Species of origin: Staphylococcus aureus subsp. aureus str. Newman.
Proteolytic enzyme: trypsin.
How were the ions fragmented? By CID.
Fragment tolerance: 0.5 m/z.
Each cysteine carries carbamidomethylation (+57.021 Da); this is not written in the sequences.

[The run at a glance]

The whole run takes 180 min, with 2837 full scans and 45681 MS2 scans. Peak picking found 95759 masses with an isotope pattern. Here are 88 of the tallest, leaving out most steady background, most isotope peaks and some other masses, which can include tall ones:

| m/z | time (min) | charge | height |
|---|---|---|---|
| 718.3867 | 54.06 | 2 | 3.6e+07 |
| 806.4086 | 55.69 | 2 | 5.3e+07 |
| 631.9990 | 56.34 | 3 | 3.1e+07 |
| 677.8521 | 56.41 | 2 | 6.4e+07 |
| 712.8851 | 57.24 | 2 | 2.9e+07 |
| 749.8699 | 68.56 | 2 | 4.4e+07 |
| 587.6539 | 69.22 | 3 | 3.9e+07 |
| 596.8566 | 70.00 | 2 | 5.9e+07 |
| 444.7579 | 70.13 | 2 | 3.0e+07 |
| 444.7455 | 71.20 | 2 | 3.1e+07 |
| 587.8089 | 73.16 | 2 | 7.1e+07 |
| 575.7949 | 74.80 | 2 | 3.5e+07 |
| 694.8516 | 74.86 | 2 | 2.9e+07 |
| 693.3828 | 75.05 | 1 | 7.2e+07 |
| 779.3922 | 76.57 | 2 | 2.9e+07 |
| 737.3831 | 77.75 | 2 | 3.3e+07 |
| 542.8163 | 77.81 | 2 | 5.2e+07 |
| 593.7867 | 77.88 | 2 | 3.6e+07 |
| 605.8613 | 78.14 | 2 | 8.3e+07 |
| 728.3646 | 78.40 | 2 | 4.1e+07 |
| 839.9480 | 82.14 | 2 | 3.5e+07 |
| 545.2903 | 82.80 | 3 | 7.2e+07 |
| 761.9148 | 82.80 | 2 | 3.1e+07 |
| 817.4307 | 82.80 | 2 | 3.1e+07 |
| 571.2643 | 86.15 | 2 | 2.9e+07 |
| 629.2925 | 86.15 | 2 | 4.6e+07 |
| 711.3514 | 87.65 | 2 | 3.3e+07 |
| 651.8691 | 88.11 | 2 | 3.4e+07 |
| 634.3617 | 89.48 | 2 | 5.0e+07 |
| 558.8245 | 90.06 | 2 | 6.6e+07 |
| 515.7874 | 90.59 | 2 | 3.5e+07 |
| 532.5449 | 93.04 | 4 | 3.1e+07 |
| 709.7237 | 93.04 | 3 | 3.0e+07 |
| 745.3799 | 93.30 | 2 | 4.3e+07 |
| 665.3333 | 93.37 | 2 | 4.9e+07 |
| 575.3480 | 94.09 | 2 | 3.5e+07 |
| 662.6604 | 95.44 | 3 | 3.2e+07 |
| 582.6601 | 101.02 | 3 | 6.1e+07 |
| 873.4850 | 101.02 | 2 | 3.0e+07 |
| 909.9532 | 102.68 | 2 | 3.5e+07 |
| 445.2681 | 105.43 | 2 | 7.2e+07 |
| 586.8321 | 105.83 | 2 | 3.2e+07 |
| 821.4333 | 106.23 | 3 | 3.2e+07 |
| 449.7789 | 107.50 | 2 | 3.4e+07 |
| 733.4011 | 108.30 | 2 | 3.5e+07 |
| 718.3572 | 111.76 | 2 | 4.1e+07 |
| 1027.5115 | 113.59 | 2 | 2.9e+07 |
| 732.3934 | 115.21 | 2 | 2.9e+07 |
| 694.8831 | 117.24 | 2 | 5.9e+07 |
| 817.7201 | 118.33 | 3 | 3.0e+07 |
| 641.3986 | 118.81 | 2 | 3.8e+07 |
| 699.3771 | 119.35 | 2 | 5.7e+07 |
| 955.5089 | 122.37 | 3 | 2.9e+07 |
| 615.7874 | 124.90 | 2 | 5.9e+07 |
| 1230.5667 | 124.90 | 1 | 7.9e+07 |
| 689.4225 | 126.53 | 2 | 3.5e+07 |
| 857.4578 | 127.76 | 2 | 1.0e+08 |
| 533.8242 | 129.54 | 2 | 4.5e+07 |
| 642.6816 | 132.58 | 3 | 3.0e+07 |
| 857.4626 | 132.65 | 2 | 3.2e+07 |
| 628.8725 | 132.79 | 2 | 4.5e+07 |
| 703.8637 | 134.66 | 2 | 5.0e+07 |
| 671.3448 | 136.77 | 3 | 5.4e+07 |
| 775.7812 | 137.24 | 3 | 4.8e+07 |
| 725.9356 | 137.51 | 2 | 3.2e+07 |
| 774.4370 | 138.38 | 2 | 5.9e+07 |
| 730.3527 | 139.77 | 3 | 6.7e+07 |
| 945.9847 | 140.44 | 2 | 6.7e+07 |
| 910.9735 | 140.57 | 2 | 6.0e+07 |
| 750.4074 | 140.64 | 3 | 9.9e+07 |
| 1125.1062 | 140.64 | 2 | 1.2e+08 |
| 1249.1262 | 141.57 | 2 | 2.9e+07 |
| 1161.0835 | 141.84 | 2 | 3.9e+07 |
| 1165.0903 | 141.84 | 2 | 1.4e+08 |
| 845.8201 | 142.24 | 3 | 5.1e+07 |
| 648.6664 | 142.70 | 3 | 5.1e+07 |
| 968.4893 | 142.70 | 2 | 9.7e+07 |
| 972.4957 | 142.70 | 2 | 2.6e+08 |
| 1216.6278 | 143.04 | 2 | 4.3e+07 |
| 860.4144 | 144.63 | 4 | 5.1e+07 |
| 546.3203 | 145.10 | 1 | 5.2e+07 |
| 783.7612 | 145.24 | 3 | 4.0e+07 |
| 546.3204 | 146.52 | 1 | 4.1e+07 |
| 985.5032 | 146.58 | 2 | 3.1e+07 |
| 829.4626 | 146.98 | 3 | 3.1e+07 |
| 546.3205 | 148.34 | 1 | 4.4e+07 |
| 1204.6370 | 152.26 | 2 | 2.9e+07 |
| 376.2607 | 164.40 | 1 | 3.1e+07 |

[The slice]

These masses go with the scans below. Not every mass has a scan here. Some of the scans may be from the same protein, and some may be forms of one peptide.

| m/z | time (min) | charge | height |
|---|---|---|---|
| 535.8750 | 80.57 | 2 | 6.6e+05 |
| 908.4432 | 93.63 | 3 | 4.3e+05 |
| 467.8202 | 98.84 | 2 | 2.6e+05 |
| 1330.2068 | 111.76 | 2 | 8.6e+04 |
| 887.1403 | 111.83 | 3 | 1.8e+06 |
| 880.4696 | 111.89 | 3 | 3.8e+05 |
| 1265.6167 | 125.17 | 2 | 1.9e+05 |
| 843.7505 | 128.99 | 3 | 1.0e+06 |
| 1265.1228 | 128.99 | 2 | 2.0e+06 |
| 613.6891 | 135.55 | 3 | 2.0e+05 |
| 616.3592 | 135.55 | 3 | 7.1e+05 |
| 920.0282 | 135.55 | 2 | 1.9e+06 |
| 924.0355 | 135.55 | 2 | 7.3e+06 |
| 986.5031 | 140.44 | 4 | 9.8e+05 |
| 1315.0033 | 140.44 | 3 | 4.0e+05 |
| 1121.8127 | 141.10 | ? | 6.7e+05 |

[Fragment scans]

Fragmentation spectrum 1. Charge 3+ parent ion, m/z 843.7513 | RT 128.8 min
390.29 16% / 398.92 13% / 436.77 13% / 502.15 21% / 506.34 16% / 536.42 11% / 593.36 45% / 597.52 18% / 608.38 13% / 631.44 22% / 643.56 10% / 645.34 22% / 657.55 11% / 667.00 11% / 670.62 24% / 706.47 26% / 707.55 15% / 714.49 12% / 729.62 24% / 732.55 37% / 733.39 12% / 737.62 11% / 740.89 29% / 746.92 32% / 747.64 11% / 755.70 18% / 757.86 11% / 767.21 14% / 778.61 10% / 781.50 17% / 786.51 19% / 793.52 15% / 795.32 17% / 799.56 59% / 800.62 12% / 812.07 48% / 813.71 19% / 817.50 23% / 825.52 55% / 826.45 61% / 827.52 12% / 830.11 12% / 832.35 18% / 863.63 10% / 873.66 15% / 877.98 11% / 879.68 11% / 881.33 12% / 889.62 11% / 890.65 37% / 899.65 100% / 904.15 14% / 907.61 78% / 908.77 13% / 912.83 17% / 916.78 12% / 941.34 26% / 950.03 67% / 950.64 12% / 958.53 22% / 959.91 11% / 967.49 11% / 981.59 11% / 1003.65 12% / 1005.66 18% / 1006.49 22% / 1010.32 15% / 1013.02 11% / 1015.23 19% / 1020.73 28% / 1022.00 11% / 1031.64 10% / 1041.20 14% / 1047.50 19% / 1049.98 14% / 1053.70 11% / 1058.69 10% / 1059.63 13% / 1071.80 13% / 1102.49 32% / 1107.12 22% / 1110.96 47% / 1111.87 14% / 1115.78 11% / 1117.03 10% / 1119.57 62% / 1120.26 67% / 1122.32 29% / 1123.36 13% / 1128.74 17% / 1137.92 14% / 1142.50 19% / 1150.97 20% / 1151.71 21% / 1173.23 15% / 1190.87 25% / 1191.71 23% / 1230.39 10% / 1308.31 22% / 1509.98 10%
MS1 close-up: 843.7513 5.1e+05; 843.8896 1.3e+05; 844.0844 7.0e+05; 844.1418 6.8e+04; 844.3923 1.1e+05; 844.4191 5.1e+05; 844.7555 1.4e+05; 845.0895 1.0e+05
Interpreted peaks:
506.34	y4
593.36	y5
706.47	y6
793.52	y7
907.61	y8
1020.73	y9
1190.87	y11
786.51	y15²⁺
899.65	y17²⁺
950.03	y18²⁺
1119.57	y21²⁺
631.44	b5
732.55	b6
958.53	b8
670.62	b12²⁺
1509.98	b14
755.70	b14²⁺
812.07	b15²⁺
912.83	b17²⁺
889.62	y8-H2O
1115.78	y10-H2O
890.65	y17-H2O²⁺ or y8-NH3
1003.65	y9-NH3 or b19-H2O²⁺
707.55	y6 13C
733.39	b6 13C
908.77	y8 13C
1191.71	y11 13C
Peptide: MCPIETPEGPNIGLINSLSPYAR
Confidence: 99%

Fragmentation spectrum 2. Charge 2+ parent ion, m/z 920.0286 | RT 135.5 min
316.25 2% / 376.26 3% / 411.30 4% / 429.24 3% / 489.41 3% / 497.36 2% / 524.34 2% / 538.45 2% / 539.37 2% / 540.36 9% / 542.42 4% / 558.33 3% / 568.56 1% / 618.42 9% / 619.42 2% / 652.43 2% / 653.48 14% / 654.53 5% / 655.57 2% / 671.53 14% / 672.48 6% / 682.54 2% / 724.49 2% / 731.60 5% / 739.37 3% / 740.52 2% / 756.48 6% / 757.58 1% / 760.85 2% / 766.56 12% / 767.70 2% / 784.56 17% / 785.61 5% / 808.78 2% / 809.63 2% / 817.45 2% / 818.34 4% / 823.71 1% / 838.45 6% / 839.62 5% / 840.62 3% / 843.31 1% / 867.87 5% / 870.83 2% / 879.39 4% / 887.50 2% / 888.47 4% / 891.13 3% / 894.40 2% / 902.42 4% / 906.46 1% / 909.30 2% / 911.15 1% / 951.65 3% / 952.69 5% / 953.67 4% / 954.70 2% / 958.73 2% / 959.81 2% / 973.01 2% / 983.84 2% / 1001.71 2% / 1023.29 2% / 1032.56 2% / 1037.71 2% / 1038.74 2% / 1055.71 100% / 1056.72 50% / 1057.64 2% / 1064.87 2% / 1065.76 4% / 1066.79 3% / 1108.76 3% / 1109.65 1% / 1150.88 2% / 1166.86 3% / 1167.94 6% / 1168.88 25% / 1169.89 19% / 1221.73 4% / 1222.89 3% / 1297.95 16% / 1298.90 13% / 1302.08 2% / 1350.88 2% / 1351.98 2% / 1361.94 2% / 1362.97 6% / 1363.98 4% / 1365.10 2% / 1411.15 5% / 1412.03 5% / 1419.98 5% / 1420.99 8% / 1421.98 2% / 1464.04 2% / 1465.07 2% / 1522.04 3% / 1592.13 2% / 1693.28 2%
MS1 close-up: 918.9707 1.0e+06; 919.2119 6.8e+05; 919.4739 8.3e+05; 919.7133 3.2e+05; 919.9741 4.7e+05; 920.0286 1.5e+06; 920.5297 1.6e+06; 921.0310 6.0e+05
Interpreted peaks:
376.26	y3
489.41	y4
618.42	y5
731.60	y6
958.73	y8
1055.71	y9
1168.88	y10
1297.95	y11
429.24	b4
542.42	b5
671.53	b6
784.56	b7
1108.76	b10
1221.73	b11
1350.88	b12
1038.74	y9-NH3
1150.88	y10-H2O
411.30	b4-H2O
653.48	b6-H2O
766.56	b7-H2O
619.42	y5 13C
672.48	b6 13C
767.70	b7-H2O 13C
785.61	b7 13C
1056.72	y9 13C
1109.65	b10 13C
1169.89	y10 13C
1222.89	b11 13C
1298.90	y11 13C
1351.98	b12 13C
Peptide: ISEVLELPNLIEIQTK
Confidence: 99%

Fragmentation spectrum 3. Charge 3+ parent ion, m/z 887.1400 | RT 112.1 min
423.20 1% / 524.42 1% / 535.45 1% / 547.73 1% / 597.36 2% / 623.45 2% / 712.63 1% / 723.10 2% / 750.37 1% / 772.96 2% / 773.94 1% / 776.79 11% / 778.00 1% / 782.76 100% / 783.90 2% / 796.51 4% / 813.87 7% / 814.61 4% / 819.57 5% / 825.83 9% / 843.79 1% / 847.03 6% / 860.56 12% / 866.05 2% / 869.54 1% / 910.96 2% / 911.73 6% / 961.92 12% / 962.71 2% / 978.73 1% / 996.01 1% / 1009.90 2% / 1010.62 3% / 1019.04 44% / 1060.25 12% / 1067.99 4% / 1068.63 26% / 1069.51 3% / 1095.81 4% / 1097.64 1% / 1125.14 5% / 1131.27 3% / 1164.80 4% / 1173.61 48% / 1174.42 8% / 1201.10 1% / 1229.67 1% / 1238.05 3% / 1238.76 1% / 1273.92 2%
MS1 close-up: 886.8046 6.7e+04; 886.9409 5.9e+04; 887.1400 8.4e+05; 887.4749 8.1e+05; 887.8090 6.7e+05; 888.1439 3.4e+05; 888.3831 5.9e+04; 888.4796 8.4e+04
Interpreted peaks:
796.51	y14²⁺
847.03	y15²⁺
911.73	y16²⁺
961.92	y17²⁺
1019.04	y18²⁺
1125.14	y20²⁺
1173.61	y21²⁺
782.76	y21³⁺
825.83	y22³⁺
1273.92	y23²⁺
1164.80	y21-H2O²⁺
776.79	y21-H2O³⁺
1068.63	b10 or y19²⁺
Peptide: LAEPIVNTETGEIVVEEGTVLDR(+10)R(+10)
Confidence: 99%

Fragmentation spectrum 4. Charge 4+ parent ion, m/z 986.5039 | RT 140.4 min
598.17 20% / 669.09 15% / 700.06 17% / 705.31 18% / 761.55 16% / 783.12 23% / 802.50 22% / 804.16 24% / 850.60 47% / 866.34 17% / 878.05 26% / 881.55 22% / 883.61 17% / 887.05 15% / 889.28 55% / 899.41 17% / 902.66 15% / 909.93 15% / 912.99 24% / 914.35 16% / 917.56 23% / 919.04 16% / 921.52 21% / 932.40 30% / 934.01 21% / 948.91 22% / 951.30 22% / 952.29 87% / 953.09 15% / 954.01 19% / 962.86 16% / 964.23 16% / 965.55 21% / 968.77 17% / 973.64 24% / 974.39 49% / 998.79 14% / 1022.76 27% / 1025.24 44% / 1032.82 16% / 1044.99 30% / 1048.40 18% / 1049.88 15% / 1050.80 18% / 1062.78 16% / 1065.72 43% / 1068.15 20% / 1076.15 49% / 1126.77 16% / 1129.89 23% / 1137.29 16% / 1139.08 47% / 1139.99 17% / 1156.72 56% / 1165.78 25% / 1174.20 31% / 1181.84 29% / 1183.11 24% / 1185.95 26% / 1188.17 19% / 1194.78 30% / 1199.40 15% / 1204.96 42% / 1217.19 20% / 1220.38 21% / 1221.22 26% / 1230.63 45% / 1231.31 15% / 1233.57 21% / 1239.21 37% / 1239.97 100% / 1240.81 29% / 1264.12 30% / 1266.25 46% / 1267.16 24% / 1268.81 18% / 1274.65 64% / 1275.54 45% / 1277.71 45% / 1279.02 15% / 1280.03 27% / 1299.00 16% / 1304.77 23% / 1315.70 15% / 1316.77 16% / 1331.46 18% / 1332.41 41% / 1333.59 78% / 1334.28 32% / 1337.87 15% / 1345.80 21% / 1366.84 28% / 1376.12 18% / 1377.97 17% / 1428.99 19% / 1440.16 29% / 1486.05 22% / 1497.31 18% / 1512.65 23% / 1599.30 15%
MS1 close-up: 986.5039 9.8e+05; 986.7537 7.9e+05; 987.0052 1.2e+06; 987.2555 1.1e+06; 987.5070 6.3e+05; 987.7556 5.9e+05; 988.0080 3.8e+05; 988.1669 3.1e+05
Interpreted peaks:
921.52	y8
1050.80	y9
1165.78	y10
1377.97	y12
951.30	y17²⁺
1139.08	y20²⁺
1239.21	y22²⁺
850.60	y23³⁺
1440.16	y26²⁺
1065.72	b9
1194.78	b10
598.17	b10²⁺
948.91	b17²⁺
1333.59	b24²⁺
889.28	b24³⁺
Peptide: K(+8)IDEIMDVLESNANSEVFELHGSVIDEPVEIQSIK(+8)
Confidence: 99%

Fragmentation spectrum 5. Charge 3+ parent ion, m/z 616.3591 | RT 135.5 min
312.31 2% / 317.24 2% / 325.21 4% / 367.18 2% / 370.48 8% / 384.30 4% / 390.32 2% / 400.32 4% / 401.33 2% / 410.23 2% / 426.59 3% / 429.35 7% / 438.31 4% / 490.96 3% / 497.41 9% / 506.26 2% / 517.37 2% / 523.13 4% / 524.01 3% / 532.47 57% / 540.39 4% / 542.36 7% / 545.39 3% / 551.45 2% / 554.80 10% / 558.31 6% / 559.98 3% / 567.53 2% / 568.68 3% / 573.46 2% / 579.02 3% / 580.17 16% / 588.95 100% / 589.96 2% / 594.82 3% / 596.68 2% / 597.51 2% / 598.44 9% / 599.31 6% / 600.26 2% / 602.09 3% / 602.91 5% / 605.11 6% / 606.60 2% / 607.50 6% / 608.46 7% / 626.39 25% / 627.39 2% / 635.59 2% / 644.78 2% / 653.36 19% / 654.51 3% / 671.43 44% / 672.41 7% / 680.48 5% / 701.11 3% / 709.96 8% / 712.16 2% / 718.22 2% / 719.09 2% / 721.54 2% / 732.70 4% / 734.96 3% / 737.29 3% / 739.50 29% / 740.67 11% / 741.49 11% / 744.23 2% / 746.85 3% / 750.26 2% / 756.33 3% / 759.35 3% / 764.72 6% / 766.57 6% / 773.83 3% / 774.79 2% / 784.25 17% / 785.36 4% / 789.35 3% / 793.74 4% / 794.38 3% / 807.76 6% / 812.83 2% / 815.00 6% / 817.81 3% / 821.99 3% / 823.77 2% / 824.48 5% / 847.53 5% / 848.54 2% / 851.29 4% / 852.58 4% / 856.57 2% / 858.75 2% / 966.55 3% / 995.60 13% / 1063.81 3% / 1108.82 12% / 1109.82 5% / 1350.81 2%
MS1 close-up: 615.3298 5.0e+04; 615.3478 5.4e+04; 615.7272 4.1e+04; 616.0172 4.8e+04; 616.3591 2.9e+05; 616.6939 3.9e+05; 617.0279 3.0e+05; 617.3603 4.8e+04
Compared with scan 2, the neutral mass is about 8.01 Da heavier. The peaks in common include scan 2's b4, b5, b6, b10 and b12. Shifted by that mass: that scan's y3 to 384.30, y4 to 497.41, y5 to 626.39, y6 to 739.50, y8 to 966.55.
Interpreted peaks:
384.30	y3
497.41	y4
626.39	y5
739.50	y6
370.48	y6²⁺
852.58	y7
966.55	y8
532.47	y9²⁺
588.95	y10²⁺
709.96	y12²⁺
429.35	b4
542.36	b5
671.43	b6
995.60	b9
1108.82	b10
554.80	b10²⁺
1350.81	b12
580.17	y10-H2O²⁺
653.36	b6-H2O or y11²⁺
627.39	y5 13C
672.41	b6 13C
740.67	y6 13C
1109.82	b10 13C
Peptide: ISEVLELPNLIEIQTK(+8)
Confidence: 99%

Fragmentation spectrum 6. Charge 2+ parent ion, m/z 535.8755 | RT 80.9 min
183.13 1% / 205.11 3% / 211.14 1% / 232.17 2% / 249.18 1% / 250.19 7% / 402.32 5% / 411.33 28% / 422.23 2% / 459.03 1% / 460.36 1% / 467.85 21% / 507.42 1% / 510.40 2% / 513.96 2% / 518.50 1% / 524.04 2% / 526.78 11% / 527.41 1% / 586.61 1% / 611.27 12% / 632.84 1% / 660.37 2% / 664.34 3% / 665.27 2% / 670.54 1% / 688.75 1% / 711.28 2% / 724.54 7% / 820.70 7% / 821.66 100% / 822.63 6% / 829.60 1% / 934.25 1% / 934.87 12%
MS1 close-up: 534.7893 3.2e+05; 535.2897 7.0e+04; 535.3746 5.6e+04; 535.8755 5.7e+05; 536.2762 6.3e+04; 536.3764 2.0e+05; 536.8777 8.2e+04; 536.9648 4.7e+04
Interpreted peaks:
411.33	y3
510.40	y4
611.27	y5
724.54	y6
821.66	y7
934.87	y8
467.85	y8²⁺
250.19	b2
660.37	b6
402.32	y7-H2O²⁺
526.78	precursor-H2O²⁺
822.63	y7 13C
Peptide: K(+8)LPLTVLLR(+10)
Confidence: 99%

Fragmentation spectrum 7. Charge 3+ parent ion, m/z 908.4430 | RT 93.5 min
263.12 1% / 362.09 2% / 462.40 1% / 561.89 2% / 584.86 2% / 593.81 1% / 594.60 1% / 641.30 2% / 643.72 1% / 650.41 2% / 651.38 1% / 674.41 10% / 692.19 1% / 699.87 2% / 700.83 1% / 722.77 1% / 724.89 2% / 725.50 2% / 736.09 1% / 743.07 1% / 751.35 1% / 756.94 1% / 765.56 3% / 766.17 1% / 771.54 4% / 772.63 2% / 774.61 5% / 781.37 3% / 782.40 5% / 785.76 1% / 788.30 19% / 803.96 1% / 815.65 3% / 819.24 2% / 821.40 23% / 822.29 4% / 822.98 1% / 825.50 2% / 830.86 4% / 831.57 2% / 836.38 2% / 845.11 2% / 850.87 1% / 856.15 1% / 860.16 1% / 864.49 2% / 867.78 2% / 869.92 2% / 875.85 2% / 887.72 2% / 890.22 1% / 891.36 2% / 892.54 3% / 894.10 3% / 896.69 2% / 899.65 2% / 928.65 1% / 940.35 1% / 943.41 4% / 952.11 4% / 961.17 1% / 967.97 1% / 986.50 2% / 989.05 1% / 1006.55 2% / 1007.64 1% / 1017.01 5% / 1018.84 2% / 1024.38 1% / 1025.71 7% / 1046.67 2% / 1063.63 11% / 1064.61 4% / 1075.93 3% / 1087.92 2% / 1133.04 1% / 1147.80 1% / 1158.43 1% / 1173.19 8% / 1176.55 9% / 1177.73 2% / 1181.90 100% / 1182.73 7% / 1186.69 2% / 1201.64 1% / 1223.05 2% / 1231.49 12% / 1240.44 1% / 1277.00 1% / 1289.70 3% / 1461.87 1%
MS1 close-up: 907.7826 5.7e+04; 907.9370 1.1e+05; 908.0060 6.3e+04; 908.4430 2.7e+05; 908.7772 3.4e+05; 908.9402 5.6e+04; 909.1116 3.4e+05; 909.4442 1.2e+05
Interpreted peaks:
674.41	y6
821.40	y7
892.54	y8
1006.55	y9
1063.63	y10
1176.55	y11
641.30	y18³⁺
1018.84	y19²⁺
1181.90	y22²⁺
788.30	y22³⁺
1231.49	y23²⁺
724.89	b13²⁺
774.61	b14²⁺
830.86	b15²⁺
1025.71	b19²⁺
765.56	b14-H2O²⁺
822.29	y7 13C
1007.64	y9 13C
1064.61	y10 13C
1177.73	y11 13C
Peptide: VYVPNDDEGRTTTVIGNAFPDSEVK
Confidence: 99%

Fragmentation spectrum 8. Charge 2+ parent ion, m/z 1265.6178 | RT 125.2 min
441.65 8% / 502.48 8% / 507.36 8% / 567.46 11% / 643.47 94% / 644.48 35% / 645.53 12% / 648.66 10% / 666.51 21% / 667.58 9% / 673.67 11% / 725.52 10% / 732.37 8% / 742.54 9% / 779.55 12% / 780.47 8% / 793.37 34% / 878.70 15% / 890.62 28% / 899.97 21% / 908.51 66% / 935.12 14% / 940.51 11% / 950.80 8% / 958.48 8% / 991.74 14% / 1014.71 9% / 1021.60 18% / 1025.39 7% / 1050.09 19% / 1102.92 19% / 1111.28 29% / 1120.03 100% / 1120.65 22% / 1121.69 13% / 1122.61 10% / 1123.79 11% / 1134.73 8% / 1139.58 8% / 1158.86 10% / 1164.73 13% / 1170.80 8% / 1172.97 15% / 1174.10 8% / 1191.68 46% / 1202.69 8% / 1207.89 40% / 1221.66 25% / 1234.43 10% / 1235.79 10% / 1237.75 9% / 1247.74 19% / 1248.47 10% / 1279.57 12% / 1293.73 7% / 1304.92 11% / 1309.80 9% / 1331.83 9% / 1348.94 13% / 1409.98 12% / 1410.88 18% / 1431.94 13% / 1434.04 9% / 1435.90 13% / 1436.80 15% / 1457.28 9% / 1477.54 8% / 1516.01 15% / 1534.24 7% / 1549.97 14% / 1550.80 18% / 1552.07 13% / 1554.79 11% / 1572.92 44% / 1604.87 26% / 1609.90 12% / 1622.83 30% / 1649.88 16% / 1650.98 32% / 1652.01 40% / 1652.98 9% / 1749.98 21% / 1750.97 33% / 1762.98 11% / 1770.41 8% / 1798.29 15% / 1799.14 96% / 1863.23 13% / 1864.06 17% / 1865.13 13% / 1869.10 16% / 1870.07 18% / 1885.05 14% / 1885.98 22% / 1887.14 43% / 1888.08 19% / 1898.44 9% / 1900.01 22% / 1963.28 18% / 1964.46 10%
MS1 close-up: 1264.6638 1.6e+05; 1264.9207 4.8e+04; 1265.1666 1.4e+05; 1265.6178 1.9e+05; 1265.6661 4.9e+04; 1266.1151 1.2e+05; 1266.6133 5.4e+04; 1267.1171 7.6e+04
Relative to scan 1, this peptide measures about 0.99 Da heavier. Recurring here: scan 1's b6, b8, y7, y17²⁺ and y21²⁺.
Interpreted peaks:
793.37	y7
908.51	y8
1021.60	y9
1134.73	y10
1191.68	y11
1572.92	y15
1799.14	y17
899.97	y17²⁺
1900.01	y18
950.80	y18²⁺
1120.03	y21²⁺
732.37	b6
958.48	b8
1622.83	b15
940.51	b8-H2O
1604.87	b15-H2O
Peptide: MCPIETPEGPNIGLIN(deam)SLSPYAR
Confidence: 95%

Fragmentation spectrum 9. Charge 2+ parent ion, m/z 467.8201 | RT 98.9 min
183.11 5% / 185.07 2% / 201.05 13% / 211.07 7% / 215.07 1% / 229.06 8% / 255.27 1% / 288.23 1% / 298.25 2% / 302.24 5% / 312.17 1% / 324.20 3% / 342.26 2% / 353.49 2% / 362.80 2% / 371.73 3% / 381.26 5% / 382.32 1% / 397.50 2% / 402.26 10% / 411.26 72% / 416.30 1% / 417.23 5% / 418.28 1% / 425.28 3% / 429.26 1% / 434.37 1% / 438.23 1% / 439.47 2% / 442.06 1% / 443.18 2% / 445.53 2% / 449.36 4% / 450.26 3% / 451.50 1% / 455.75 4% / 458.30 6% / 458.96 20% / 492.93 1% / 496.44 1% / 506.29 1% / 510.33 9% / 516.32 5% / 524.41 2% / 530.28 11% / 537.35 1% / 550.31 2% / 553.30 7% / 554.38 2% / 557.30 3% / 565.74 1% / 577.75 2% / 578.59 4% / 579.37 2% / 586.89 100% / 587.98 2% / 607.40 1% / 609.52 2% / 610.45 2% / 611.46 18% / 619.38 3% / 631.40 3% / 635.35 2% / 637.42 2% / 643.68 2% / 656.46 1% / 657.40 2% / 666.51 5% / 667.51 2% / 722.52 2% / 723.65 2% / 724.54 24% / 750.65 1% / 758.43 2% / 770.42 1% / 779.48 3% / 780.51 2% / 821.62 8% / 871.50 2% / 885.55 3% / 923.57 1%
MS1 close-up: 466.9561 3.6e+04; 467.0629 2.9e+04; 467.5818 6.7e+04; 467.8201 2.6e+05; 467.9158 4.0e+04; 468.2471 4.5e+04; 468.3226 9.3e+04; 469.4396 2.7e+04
Compared with scan 6, this peptide measures about 136.11 Da lighter. Shared peaks include scan 6's y3, y4, y5, y6 and y7.
Interpreted peaks:
411.26	y3
510.33	y4
611.46	y5
724.54	y6
362.80	y6²⁺
821.62	y7
211.07	b2
324.20	b3
425.28	b4
402.26	y7-H2O²⁺
619.38	b6-H2O
183.11	a2
722.52	a7
458.96	precursor-H2O²⁺
Peptide: LPLTVLLR(+10)
Confidence: 99%

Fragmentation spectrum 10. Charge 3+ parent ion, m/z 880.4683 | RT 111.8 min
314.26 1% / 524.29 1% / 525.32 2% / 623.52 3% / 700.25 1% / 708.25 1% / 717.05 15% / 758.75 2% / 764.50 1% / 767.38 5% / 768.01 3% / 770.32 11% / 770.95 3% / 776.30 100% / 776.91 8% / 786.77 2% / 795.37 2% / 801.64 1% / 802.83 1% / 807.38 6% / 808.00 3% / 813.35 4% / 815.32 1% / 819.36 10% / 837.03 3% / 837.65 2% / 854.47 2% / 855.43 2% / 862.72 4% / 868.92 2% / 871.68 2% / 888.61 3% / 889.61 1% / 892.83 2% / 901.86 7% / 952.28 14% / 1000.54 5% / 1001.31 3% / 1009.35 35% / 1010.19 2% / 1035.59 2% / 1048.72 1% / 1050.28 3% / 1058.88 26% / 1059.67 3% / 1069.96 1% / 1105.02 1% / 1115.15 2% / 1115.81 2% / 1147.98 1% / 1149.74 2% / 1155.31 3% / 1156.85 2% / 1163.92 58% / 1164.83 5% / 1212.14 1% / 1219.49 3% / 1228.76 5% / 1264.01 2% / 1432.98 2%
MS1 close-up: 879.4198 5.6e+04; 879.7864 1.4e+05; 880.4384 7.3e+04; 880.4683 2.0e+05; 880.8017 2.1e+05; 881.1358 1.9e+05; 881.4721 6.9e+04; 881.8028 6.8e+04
Compared with scan 3, this peptide measures about 20.02 Da lighter. Moved by the same mass, divided by the ion's charge: that scan's y16²⁺ to 901.86, y17²⁺ to 952.28, y18²⁺ to 1009.35, y21²⁺ to 1163.92, y21³⁺ to 776.30.
Interpreted peaks:
901.86	y16²⁺
952.28	y17²⁺
1009.35	y18²⁺
1058.88	y19²⁺
1163.92	y21²⁺
776.30	y21³⁺
819.36	y22³⁺
1264.01	y23²⁺
623.52	b6
770.32	y21-H2O³⁺
Peptide: LAEPIVNTETGEIVVEEGTVLDRR
Confidence: 90%

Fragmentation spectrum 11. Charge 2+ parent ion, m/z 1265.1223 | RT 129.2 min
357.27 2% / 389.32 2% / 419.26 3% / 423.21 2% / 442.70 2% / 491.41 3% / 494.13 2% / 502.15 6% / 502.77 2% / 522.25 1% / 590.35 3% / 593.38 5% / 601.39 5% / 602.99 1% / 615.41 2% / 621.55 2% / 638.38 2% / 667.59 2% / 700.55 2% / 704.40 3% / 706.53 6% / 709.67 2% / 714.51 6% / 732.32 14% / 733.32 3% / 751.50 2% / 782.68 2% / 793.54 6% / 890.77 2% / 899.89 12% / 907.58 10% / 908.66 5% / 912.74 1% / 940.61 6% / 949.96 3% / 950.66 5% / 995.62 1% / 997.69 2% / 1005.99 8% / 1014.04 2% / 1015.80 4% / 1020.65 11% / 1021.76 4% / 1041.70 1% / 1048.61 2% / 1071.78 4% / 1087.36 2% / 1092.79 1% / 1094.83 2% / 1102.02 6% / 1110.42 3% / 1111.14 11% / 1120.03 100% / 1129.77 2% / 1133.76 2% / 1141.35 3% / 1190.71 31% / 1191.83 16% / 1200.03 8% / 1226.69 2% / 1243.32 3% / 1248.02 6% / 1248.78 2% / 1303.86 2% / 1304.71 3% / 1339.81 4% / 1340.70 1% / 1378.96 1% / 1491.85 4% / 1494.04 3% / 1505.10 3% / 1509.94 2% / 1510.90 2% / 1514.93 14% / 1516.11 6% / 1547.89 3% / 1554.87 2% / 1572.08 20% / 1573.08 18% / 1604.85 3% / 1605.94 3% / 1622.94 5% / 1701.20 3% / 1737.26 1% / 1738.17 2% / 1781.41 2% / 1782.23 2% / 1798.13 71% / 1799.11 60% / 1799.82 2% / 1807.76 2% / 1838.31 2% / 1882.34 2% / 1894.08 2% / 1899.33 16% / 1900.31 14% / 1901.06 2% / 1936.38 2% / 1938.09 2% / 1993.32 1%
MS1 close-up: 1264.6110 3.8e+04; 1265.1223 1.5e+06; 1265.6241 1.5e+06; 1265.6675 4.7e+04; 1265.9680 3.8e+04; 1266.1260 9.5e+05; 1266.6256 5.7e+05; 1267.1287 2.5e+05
The same neutral mass as scan 1, in a different charge state and at about the same time. Recurring here: that scan's y5, y6, y7, y8, y9, y11, y17²⁺ and y21²⁺.
Interpreted peaks:
593.38	y5
706.53	y6
793.54	y7
907.58	y8
1020.65	y9
1133.76	y10
1190.71	y11
1303.86	y12
709.67	y13²⁺
1514.93	y14
1572.08	y15
1798.13	y17
899.89	y17²⁺
1120.03	y21²⁺
1200.03	y22²⁺
389.32	b3
732.32	b6
1339.81	b12
1622.94	b15
714.51	b6-H2O
940.61	b8-H2O
1491.85	b14-H2O
1604.85	b15-H2O
1605.94	b15-NH3
704.40	a6
733.32	b6 13C
908.66	y8 13C
1021.76	y9 13C
1191.83	y11 13C
1340.70	b12 13C
1516.11	y14 13C
1573.08	y15 13C
1799.11	y17 13C
Peptide: MCPIETPEGPNIGLINSLSPYAR
Confidence: 99%

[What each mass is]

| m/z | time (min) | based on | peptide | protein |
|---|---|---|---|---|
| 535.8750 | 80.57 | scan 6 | K(+8)LPLTVLLR(+10) | rpoB |
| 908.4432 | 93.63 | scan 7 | VYVPNDDEGRTTTVIGNAFPDSEVK | rpoB |
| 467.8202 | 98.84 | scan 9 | LPLTVLLR(+10) | rpoB |
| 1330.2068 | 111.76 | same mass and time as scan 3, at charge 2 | LAEPIVNTETGEIVVEEGTVLDR(+10)R(+10) | rpoB |
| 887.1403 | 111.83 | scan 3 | LAEPIVNTETGEIVVEEGTVLDR(+10)R(+10) | rpoB |
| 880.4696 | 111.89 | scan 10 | LAEPIVNTETGEIVVEEGTVLDRR | rpoB |
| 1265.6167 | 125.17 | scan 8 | MCPIETPEGPNIGLIN(deam)SLSPYAR | a variant or close relative of rpoB |
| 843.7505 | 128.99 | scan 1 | MCPIETPEGPNIGLINSLSPYAR | a variant or close relative of rpoB |
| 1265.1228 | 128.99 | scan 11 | MCPIETPEGPNIGLINSLSPYAR | a variant or close relative of rpoB |
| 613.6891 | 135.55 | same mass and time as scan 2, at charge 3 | ISEVLELPNLIEIQTK | rpoB |
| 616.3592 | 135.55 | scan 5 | ISEVLELPNLIEIQTK(+8) | rpoB |
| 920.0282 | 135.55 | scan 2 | ISEVLELPNLIEIQTK | rpoB |
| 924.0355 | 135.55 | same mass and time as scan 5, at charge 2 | ISEVLELPNLIEIQTK(+8) | rpoB |
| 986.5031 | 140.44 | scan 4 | K(+8)IDEIMDVLESNANSEVFELHGSVIDEPVEIQSIK(+8) | rpoB |
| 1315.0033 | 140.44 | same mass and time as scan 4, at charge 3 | K(+8)IDEIMDVLESNANSEVFELHGSVIDEPVEIQSIK(+8) | rpoB |
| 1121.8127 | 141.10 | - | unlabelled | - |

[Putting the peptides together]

- Scans 1, 2, 3, 4, 5, 6, 7, 8, 9, 10 and 11: 7 peptides of DNA-directed RNA polymerase subunit beta (rpoB, A6QEJ4) or of its close relatives.